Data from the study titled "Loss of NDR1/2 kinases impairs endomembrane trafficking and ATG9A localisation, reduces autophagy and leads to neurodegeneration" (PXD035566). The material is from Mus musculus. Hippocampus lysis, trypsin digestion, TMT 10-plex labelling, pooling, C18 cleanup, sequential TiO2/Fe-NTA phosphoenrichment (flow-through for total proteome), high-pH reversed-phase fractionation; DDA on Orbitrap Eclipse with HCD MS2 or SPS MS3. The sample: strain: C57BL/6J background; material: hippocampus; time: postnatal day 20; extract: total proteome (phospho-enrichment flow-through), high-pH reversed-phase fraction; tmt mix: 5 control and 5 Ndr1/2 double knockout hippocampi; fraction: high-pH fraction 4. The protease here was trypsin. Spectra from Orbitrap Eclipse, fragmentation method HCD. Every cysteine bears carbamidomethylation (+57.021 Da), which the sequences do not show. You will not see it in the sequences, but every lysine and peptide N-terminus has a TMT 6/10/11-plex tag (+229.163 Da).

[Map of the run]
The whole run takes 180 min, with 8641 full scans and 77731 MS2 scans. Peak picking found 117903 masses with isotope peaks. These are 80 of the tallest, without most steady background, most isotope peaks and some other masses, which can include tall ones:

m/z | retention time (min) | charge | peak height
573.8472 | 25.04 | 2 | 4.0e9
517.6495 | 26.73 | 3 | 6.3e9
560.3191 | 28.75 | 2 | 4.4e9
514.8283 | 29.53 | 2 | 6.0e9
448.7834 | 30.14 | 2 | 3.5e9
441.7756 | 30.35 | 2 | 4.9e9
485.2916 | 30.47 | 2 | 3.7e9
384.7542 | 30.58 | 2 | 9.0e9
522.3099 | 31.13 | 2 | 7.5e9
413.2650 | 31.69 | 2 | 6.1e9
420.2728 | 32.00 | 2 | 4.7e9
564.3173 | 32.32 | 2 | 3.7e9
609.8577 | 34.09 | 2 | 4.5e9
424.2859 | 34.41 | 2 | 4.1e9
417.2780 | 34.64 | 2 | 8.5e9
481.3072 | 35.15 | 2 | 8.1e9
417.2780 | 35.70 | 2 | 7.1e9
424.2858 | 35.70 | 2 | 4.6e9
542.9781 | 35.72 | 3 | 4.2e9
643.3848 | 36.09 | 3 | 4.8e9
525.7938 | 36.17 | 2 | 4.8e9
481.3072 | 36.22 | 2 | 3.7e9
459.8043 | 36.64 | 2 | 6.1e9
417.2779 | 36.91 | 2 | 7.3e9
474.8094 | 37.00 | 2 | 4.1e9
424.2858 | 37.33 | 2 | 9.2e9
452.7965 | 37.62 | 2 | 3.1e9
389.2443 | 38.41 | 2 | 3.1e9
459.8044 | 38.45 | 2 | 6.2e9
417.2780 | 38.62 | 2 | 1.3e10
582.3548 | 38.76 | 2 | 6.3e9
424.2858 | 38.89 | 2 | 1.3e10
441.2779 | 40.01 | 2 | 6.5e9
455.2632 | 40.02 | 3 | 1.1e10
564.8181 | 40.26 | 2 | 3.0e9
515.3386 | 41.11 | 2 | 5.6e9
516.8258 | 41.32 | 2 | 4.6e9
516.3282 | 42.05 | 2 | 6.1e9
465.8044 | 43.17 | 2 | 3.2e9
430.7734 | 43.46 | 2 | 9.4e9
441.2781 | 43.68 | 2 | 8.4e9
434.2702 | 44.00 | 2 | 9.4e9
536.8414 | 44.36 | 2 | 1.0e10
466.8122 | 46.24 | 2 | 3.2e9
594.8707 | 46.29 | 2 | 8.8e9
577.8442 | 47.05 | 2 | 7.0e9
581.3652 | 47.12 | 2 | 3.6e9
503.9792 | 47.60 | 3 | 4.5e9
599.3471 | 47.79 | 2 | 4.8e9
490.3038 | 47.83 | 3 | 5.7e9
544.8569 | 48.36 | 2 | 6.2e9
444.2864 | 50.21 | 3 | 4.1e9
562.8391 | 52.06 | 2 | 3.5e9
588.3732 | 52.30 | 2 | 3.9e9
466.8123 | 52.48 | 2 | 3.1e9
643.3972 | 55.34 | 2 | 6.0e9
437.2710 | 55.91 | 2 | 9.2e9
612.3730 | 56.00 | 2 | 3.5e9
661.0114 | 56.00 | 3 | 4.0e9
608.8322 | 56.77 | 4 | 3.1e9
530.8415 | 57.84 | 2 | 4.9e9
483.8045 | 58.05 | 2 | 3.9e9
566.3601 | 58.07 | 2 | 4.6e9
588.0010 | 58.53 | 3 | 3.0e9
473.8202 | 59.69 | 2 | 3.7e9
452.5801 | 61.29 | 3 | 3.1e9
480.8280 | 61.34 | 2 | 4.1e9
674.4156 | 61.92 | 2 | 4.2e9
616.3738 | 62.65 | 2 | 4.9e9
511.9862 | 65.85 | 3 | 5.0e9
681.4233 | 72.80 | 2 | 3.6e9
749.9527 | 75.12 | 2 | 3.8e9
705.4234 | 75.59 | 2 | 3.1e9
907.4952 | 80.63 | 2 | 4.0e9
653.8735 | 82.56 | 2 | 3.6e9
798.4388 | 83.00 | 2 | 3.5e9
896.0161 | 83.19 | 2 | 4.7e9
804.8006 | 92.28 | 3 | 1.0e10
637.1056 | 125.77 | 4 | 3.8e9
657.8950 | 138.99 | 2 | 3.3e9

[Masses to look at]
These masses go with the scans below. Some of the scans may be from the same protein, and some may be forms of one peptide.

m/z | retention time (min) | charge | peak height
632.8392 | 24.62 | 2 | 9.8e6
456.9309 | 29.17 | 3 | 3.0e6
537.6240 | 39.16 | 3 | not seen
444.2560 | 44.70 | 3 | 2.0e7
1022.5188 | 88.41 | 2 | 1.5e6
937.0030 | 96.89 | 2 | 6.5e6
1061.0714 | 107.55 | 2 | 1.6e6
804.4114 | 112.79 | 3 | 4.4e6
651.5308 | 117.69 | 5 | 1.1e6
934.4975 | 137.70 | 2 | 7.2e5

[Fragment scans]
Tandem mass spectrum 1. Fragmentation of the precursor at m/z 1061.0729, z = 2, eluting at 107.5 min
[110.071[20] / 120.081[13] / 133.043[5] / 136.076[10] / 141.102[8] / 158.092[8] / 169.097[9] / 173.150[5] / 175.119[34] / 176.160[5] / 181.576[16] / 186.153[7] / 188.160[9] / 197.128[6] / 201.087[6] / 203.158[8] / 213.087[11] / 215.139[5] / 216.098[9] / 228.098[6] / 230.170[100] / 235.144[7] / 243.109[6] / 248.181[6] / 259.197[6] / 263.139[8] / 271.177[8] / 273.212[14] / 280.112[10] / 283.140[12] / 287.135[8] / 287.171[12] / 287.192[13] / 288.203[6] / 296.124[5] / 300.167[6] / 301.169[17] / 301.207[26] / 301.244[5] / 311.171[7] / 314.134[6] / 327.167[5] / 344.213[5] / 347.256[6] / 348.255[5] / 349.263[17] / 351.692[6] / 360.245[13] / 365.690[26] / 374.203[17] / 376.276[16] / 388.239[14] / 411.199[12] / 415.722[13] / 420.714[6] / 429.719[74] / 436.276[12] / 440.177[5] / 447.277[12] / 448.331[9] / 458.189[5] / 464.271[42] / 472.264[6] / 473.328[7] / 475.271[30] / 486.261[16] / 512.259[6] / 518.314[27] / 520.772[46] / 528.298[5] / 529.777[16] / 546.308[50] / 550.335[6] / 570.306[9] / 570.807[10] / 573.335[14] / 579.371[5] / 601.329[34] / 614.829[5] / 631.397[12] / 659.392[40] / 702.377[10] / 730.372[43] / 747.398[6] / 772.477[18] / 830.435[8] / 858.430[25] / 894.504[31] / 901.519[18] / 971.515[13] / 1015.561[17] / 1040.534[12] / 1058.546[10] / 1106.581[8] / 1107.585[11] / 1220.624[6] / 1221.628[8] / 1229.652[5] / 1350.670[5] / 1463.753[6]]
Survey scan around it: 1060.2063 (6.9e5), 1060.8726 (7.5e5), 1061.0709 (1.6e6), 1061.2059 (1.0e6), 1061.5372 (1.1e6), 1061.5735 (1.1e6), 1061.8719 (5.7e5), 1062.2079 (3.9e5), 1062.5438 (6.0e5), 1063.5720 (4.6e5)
Ion assignments: 136.076 (imm Y), 158.092 (y1-17), 175.119 (y1), 230.170 (tag ion), 259.197 (a1), 271.177 (y2-17), 287.192 (b1), 288.203 (y2), 296.124 (internal PDT-18), 314.134 (internal PDT), 360.245 (a2), 388.239 (b2), 447.277 (a3), 458.189 (internal PDTGS), 475.271 (b3), 518.314 (a4), 528.298 (b4-18), 546.308 (b4), 550.335 (y4), 631.397 (a5), 659.392 (b5), 772.477 (b6), 894.504 (y8), 901.519 (b7), 1015.561 (b8), 1106.581 (y10), 1220.624 (y11), 1221.628 (y11 isotope)
Peptide call: GTSALLENPDTGSVYVLR
Certainty: 0.99
Protein: Tripartite motif-containing protein 46 (Trim46, Q7TNM2)

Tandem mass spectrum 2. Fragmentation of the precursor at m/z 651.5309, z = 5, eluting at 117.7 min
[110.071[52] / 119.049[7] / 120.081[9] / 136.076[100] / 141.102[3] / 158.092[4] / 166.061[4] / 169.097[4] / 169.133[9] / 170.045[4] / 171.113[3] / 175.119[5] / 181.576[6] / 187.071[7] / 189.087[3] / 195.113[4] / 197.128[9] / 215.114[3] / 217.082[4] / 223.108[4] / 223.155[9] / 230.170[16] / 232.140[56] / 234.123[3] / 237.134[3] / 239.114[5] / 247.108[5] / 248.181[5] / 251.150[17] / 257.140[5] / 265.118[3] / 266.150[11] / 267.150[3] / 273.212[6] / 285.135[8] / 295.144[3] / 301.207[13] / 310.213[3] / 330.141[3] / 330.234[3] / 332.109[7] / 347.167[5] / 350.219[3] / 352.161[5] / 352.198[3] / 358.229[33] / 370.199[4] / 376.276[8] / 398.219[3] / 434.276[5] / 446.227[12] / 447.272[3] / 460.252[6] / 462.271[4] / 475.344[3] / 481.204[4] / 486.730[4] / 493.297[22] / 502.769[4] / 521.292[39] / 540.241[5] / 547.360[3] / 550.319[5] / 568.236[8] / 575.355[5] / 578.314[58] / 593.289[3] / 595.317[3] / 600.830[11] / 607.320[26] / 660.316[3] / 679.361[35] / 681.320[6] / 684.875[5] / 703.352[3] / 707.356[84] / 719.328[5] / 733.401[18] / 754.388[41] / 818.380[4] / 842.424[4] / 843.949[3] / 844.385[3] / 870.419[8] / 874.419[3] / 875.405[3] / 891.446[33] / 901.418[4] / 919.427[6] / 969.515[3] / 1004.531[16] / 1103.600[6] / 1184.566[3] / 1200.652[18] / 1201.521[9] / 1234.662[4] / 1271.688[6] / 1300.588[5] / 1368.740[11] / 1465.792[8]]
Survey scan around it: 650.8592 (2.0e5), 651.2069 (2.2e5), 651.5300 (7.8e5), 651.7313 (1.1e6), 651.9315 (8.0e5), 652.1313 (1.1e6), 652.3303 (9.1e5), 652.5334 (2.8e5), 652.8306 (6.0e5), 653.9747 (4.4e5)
Ion assignments: 110.071 (imm H), 120.081 (imm F), 136.076 (imm Y), 141.102 (internal PA-28), 158.092 (y1-17), 169.097 (internal PA), 169.133 (internal PV-28), 175.119 (y1), 187.071 (internal GE), 189.087 (internal SE-28), 195.113 (internal PP), 197.128 (internal PV), 215.114 (y2-17), 217.082 (internal SE), 223.155 (internal HL-28), 230.170 (tag ion), 232.140 (y2), 237.134 (internal VH), 239.114 (internal HT), 251.150 (internal HL), 257.140 (internal HF-28), 266.150 (internal PPA), 267.150 (internal FF-28), 273.212 (a1), 285.135 (internal HF), 295.144 (internal FF), 301.207 (b1), 310.213 (internal PVL), 330.141 (y3-17), 330.234 (a2), 332.109 (internal SED), 347.167 (y3), 350.219 (internal VHL), 352.161 (internal DVH), 352.198 (internal LHT), 358.229 (b2), 398.219 (internal LHF), 446.227 (y7(2+)), 447.272 (internal PVLH), 460.252 (y4), 462.271 (internal PPAPV), 481.204 (internal EDVH), 493.297 (a3), 502.769 (y8(2+)), 521.292 (b3), 550.319 (a4), 575.355 (internal PPAPVL), 578.314 (b4), 600.830 (y10(2+)), 607.320 (y5), 679.361 (a5), 684.875 (y12(2+)), 707.356 (b5), 719.328 (b11(2+)), 733.401 (y13(2+)), 754.388 (y6), 842.424 (a6), 870.419 (b6), 874.419 (y7-17), 891.446 (y7), 1004.531 (y8), 1103.600 (y9), 1200.652 (y10), 1201.521 (b9), 1271.688 (y11), 1300.588 (b10), 1368.740 (y12), 1465.792 (y13)
Peptide call: AGYGEYSEDVHLHTPPAPVLHFFLDGR
Certainty: 0.99
Protein: Tripartite motif-containing protein 46 (Trim46, Q7TNM2)

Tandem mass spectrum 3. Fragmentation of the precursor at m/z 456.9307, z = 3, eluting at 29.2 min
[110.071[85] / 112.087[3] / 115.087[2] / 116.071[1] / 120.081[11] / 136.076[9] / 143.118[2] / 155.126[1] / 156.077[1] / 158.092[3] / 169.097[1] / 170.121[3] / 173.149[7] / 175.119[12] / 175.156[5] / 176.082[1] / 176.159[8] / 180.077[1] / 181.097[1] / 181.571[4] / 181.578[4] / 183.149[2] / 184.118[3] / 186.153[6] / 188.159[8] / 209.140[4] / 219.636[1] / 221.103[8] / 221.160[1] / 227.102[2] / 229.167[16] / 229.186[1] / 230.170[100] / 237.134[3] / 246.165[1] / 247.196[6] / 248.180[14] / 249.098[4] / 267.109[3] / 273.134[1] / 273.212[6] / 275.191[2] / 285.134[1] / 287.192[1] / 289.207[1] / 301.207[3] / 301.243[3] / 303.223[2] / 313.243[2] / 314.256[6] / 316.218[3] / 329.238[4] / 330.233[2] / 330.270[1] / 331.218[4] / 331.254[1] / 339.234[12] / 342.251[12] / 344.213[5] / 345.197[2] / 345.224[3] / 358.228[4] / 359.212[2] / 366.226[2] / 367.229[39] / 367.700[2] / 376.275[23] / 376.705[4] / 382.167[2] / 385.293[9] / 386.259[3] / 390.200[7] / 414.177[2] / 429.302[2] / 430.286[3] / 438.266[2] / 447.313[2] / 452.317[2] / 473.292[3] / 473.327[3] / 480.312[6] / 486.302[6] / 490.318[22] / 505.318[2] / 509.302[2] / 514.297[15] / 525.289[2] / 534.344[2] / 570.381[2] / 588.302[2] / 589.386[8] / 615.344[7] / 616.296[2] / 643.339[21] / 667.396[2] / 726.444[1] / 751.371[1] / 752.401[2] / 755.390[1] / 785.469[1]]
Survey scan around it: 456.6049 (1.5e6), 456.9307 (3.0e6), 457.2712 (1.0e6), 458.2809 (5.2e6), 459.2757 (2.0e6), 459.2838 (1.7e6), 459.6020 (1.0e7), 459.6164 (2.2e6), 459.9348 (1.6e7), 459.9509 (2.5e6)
Ion assignments: 110.071 (imm H), 120.081 (imm F), 184.118 (b1(2+)), 230.170 (tag ion), 339.234 (a1), 367.229 (b1), 376.275 (y1), 414.177 (internal FEH), 473.292 (y2-17), 486.302 (a2), 490.318 (y2), 514.297 (b2), 589.386 (y3), 615.344 (a3), 643.339 (b3), 726.444 (y4)
Peptide call: HFEHVNK
Certainty: 0.99
Protein: High affinity cAMP-specific and IBMX-insensitive 3',5'-cyclic phosphodiesterase 8B (Pde8b, E9Q4S1) (or a close relative)

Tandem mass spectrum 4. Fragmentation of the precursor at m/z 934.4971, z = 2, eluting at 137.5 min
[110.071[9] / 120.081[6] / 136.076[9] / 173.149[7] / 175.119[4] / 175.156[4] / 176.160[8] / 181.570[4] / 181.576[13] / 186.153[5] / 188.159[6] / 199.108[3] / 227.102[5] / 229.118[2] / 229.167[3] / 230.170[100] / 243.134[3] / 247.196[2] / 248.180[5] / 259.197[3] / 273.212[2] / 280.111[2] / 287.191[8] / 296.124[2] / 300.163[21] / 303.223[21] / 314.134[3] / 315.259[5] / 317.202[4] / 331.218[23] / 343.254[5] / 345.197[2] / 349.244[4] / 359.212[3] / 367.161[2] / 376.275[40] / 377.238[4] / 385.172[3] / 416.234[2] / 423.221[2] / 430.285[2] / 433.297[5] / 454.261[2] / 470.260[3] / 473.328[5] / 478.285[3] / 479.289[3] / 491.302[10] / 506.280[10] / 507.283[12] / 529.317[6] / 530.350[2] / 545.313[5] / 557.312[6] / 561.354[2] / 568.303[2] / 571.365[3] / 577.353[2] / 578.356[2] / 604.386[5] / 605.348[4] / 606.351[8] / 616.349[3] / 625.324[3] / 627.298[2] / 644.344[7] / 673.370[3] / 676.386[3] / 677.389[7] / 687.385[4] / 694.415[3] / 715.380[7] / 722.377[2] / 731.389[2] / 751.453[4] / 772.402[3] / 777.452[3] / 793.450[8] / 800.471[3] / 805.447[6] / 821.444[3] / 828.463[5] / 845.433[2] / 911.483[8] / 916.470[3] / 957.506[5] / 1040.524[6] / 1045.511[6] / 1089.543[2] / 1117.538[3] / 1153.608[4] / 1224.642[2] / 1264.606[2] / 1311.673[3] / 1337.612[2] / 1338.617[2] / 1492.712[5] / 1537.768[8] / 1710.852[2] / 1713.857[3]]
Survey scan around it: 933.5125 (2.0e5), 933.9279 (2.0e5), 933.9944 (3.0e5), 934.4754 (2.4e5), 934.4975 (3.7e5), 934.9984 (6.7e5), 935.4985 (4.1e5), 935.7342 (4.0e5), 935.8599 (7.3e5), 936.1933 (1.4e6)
Ion assignments: 120.081 (imm F), 230.170 (tag ion), 296.124 (internal PES-18), 303.223 (a1), 314.134 (internal PES), 331.218 (b1), 376.275 (y1), 385.172 (internal PESA), 491.302 (y2), 529.317 (a3), 557.312 (b3), 568.303 (y7-18(2+)), 604.386 (y3), 616.349 (a4), 627.298 (internal PESALE), 644.344 (b4), 687.385 (a5), 715.380 (b5), 751.453 (y4), 800.471 (a6), 828.463 (b6), 911.483 (y5), 957.506 (b7), 1040.524 (y6), 1089.543 (a8), 1117.538 (b8), 1153.608 (y7), 1224.642 (y8), 1264.606 (b9), 1311.673 (y9), 1492.712 (b11), 1537.768 (y11)
Peptide call: TPESALECFLDK
Certainty: 0.99
Protein: High affinity cAMP-specific and IBMX-insensitive 3',5'-cyclic phosphodiesterase 8B (Pde8b, E9Q4S1)

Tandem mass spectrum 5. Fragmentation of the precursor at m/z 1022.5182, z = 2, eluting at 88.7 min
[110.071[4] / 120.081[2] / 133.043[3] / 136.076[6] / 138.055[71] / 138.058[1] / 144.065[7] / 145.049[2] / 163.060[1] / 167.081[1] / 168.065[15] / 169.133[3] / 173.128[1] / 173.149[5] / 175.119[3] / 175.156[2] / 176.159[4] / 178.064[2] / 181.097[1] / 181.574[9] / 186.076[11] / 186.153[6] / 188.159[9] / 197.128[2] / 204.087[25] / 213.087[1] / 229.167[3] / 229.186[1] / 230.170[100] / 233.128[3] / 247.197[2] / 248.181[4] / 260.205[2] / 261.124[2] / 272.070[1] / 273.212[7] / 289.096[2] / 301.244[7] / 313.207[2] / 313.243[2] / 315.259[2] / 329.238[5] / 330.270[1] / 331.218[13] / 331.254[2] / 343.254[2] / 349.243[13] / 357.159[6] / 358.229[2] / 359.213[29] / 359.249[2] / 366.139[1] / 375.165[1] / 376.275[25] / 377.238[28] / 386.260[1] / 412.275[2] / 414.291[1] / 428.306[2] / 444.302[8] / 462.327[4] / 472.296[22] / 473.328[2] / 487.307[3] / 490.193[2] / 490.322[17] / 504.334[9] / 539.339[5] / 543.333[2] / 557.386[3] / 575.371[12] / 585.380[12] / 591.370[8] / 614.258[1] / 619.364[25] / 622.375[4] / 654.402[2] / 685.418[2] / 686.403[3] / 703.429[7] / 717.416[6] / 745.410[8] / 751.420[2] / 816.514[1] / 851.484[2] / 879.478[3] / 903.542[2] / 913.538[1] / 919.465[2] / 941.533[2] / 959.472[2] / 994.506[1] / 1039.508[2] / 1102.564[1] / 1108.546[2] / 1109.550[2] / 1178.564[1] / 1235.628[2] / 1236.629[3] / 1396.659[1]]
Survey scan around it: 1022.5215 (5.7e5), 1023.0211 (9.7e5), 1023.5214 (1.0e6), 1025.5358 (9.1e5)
Ion assignments: 133.043 (imm C(cam)), 136.076 (imm Y), 230.170 (tag ion), 331.218 (a1), 359.213 (b1), 359.249 (y1-17), 376.275 (y1), 444.302 (a2), 472.296 (b2), 539.339 (y2), 557.386 (a3), 585.380 (b3), 622.375 (y3-64), 717.416 (a4), 745.410 (b4), 751.420 (y4-64), 879.478 (y5-64), 913.538 (a6), 941.533 (b6), 1039.508 (y6-64), 1235.628 (y8-64), 1236.629 (y8-64 isotope)
Peptide call: ELLCPVCQEM[+15.9949]YK
Certainty: 0.99
Protein: Tripartite motif-containing protein 46 (Trim46, Q7TNM2)

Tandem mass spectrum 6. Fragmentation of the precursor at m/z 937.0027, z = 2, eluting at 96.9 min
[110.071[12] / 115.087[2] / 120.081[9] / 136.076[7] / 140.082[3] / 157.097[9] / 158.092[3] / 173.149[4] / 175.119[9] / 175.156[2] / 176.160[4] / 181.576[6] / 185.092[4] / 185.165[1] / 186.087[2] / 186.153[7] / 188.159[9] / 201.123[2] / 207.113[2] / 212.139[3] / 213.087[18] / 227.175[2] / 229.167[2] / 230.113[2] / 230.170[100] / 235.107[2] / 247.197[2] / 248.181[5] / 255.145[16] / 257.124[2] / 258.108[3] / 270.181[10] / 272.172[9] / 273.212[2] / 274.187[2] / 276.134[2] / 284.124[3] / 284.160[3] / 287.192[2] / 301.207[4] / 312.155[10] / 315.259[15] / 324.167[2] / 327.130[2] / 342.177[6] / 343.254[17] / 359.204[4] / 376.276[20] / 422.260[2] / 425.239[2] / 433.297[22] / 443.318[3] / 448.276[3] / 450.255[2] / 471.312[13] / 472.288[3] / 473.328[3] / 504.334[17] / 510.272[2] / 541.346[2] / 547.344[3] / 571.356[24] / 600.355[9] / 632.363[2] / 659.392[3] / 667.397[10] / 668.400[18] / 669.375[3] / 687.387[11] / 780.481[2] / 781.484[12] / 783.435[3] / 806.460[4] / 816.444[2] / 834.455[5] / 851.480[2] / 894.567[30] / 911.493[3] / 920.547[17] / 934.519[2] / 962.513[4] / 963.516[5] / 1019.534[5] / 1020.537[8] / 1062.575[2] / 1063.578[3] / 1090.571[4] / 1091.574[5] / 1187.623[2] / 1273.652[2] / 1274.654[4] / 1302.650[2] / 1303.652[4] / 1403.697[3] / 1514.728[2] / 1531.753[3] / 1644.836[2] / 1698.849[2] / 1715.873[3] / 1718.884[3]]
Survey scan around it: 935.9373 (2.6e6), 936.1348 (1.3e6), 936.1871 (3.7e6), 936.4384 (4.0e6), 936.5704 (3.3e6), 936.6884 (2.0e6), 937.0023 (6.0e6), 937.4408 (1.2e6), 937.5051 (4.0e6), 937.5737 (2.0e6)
Ion assignments: 120.081 (imm F), 158.092 (y1-17), 175.119 (y1), 230.170 (tag ion), 255.145 (y2-17), 257.124 (internal QGA), 272.172 (y2), 284.124 (internal APD), 312.155 (internal PDV), 315.259 (a1), 342.177 (y3-17), 343.254 (b1), 359.204 (y3), 425.239 (internal PDVI), 443.318 (a2), 471.312 (b2), 472.288 (y4), 571.356 (y5), 600.355 (b3), 659.392 (a4), 669.375 (b4-18), 687.387 (b4), 783.435 (y7), 806.460 (a5), 816.444 (b5-18), 834.455 (b5), 911.493 (y9), 934.519 (a6), 962.513 (b6), 963.516 (b6 isotope), 1019.534 (b7), 1062.575 (a8), 1090.571 (b8), 1091.574 (b8 isotope), 1187.623 (b9), 1273.652 (y12), 1274.654 (a10), 1302.650 (b10)
Peptide call: LQESFQGAPDVISPR
Certainty: 0.99
Protein: Tripartite motif-containing protein 46 (Trim46, Q7TNM2)

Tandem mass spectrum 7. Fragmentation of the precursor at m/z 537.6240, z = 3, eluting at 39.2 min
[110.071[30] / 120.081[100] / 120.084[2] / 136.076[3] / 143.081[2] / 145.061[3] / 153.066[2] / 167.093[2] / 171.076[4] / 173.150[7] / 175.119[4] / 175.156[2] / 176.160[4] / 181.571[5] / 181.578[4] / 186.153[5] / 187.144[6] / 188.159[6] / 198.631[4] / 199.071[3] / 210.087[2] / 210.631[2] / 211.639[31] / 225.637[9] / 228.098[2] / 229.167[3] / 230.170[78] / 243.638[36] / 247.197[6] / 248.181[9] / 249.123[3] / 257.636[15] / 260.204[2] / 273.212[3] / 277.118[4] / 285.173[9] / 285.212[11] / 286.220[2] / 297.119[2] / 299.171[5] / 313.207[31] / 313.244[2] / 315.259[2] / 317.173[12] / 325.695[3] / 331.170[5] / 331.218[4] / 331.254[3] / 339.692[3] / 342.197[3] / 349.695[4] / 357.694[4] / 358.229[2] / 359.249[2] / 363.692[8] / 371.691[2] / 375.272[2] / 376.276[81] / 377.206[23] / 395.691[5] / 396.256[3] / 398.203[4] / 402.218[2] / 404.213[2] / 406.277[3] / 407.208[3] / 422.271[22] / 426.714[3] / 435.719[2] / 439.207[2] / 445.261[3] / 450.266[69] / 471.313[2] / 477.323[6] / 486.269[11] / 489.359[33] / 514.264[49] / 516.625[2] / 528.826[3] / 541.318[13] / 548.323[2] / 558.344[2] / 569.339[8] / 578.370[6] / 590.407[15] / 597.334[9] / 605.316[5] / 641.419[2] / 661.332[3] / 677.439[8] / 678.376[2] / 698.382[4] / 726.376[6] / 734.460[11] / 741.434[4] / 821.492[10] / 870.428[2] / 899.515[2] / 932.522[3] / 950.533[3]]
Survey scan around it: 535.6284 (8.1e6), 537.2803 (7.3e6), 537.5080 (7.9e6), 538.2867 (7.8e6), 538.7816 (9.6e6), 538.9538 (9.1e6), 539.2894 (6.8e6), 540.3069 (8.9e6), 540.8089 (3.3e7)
Ion assignments: 110.071 (imm H), 120.081 (imm F), 145.061 (internal SG), 230.170 (tag ion), 249.123 (internal FE-28), 257.636 (b2(2+)), 277.118 (internal FE), 331.170 (b3(2+)), 359.249 (y1-17), 376.276 (y1), 377.206 (b1), 395.691 (b4(2+)), 439.207 (b5(2+)), 450.266 (b2-64), 486.269 (a2), 489.359 (y2), 514.264 (b2), 590.407 (y3), 597.334 (b3-64), 661.332 (b3), 677.439 (y4), 726.376 (b4-64), 734.460 (y5), 821.492 (y6), 870.428 (b6-64), 932.522 (y7-18), 950.533 (y7)
Peptide call: M[+15.9949]HFESGSTLK
Certainty: 0.99
Protein: Ubiquitin carboxyl-terminal hydrolase isozyme L3 (Uchl3, Q9JKB1)

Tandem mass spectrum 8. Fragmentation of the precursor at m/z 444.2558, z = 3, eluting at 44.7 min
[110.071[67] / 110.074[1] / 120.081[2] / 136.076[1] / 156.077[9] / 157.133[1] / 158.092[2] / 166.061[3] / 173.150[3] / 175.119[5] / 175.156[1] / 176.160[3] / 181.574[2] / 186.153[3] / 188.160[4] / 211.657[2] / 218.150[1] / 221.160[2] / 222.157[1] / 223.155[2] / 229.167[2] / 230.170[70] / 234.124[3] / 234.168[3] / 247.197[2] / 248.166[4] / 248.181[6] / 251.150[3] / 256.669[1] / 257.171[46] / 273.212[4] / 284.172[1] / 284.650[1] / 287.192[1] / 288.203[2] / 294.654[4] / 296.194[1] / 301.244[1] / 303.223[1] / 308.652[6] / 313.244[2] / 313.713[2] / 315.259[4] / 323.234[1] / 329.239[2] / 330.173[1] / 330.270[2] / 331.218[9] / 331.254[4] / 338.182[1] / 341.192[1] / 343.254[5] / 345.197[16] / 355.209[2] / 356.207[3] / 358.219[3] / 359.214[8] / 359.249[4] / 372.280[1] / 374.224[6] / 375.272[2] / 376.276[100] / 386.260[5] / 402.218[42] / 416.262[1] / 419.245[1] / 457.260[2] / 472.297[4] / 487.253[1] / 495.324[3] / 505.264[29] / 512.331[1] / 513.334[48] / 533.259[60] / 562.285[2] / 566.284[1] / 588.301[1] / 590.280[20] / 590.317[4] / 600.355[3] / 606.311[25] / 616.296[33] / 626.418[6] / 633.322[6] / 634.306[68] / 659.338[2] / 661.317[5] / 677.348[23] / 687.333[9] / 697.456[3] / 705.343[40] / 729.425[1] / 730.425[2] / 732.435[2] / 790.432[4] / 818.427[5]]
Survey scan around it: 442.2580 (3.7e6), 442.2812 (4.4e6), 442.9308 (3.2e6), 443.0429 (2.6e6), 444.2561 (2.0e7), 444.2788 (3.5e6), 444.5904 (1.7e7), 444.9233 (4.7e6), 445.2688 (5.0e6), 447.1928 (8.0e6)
Ion assignments: 110.071 (imm H), 223.155 (internal LH-28), 230.170 (tag ion), 251.150 (internal LH), 257.171 (y2(2+)), 313.713 (y3(2+)), 345.197 (b1), 359.249 (y1-17), 374.224 (a2), 376.276 (y1), 402.218 (b2), 495.324 (y2-18), 505.264 (a3), 513.334 (y2), 533.259 (b3), 606.311 (a4), 616.296 (b4-18), 626.418 (y3), 634.306 (b4), 677.348 (a5), 687.333 (b5-18), 697.456 (y4), 705.343 (b5), 790.432 (a6), 818.427 (b6)
Peptide call: DGMTALHK
Certainty: 0.99
Protein: SH3 and multiple ankyrin repeat domains 2 (Shank2, D3Z5K8)

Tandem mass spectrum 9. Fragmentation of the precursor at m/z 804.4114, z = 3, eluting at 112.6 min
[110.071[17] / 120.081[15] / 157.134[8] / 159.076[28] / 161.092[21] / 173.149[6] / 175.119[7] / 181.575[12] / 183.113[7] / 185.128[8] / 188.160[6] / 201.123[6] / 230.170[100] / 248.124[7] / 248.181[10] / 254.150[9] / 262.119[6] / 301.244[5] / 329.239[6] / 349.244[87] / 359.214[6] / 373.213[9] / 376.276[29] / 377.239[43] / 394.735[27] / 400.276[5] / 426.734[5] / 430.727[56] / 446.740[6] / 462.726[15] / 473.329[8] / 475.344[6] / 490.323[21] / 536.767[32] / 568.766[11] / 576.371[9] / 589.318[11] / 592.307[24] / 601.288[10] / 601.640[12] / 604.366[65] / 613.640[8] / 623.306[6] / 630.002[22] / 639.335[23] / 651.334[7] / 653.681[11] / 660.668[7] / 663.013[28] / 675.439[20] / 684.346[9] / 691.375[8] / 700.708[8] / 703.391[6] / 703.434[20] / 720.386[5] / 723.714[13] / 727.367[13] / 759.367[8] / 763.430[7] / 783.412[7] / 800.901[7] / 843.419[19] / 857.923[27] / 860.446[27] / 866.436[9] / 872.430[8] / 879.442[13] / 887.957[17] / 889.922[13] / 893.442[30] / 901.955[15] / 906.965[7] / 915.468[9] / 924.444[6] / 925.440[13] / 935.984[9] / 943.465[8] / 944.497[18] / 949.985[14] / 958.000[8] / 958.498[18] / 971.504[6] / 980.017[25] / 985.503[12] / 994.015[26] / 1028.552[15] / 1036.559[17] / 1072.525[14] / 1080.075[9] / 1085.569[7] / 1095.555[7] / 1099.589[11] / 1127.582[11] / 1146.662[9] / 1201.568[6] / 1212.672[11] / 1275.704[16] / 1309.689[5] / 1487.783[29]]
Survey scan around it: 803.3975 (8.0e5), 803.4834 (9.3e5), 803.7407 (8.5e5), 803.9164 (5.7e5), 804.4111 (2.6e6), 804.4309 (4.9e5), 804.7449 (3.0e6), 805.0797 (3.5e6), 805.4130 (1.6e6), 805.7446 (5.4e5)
Ion assignments: 120.081 (imm F), 161.092 (y2), 230.170 (tag ion), 248.124 (y3), 349.244 (a1), 377.239 (b1), 462.726 (b5(2+)), 568.766 (b7(2+)), 589.318 (b3-64), 759.367 (b10-17(2+)), 860.446 (y9-17), 889.922 (b12-17(2+)), 924.444 (b5), 925.440 (b13-17(2+)), 1072.525 (b7-64), 1146.662 (y11), 1201.568 (b8-64), 1275.704 (y12), 1487.783 (y14)
Peptide call: FM[+15.9949]ERDPDELRFNAIALSAA
Certainty: 0.90
Protein: Ubiquitin carboxyl-terminal hydrolase isozyme L3 (Uchl3, Q9JKB1) (or a close relative)

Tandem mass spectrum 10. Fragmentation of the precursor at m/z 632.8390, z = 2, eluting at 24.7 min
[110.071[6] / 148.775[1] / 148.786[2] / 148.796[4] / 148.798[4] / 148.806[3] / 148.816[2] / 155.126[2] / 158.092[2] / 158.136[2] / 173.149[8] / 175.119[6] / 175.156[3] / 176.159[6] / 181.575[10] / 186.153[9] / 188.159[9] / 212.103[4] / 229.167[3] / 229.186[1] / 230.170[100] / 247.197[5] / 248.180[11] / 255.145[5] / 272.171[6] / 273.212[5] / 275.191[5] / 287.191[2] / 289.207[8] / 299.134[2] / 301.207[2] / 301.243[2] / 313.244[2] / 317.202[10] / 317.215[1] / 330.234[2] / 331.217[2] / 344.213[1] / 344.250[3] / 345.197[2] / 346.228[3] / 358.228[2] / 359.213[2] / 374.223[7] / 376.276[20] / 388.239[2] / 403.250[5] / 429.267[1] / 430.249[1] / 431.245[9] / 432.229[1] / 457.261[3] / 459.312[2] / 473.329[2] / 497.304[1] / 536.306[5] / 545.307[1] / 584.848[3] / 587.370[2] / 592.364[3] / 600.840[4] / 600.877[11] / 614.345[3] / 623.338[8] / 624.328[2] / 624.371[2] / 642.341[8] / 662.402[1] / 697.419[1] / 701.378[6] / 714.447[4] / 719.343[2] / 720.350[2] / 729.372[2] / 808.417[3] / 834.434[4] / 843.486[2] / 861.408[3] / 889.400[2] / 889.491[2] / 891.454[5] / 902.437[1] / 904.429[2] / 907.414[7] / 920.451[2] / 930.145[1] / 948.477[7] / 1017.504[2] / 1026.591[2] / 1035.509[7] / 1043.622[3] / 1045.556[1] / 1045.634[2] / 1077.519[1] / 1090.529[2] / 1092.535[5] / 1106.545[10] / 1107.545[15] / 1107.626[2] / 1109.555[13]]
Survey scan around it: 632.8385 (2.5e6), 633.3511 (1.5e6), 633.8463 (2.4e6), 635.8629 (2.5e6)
Ion assignments: 212.103 (internal GGP), 230.170 (tag ion), 289.207 (a1), 299.134 (internal PNS), 317.202 (b1), 346.228 (a2), 374.223 (b2), 376.276 (y1), 403.250 (a3), 431.245 (b3), 536.306 (y2), 614.345 (a5), 623.338 (y3), 624.328 (precursor-17(2+)), 642.341 (b5), 701.378 (a6), 720.350 (y4-17), 729.372 (b6), 834.434 (y5), 861.408 (a7), 889.400 (b7), 891.454 (y6), 948.477 (y7)
Peptide call: SGGPNSCK
Certainty: 0.99
Protein: Insulin receptor substrate 2 (Irs2, P81122)

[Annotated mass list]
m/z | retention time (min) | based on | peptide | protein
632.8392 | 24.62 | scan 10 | SGGPNSCK | Irs2
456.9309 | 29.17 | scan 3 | HFEHVNK | Pde8b (or a close relative)
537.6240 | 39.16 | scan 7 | M[+15.9949]HFESGSTLK | Uchl3
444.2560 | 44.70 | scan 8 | DGMTALHK | Shank2
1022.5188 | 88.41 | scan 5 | ELLCPVCQEM[+15.9949]YK | Trim46
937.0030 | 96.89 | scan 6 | LQESFQGAPDVISPR | Trim46
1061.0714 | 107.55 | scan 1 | GTSALLENPDTGSVYVLR | Trim46
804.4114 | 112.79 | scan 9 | FM[+15.9949]ERDPDELRFNAIALSAA | Uchl3 (or a close relative)
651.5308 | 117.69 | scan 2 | AGYGEYSEDVHLHTPPAPVLHFFLDGR | Trim46
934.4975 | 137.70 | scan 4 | TPESALECFLDK | Pde8b

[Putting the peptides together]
- Scans 1, 2, 5 and 6: 4 peptides of Tripartite motif-containing protein 46 (Trim46, Q7TNM2). These scans cover residues 30-41, 488-505, 512-538 and 615-629 of its 759 residues.
- Scans 3 and 4: 2 peptides of High affinity cAMP-specific and IBMX-insensitive 3',5'-cyclic phosphodiesterase 8B (Pde8b, E9Q4S1). These scans cover residues 144-155 and 712-718 of its 865 residues. 1 of the peptides could also come from a close relative.
- Scans 7 and 9: 2 peptides of Ubiquitin carboxyl-terminal hydrolase isozyme L3 (Uchl3, Q9JKB1). These scans cover residues 111-120 and 212-230 of its 230 residues. 1 of the peptides could also come from a close relative.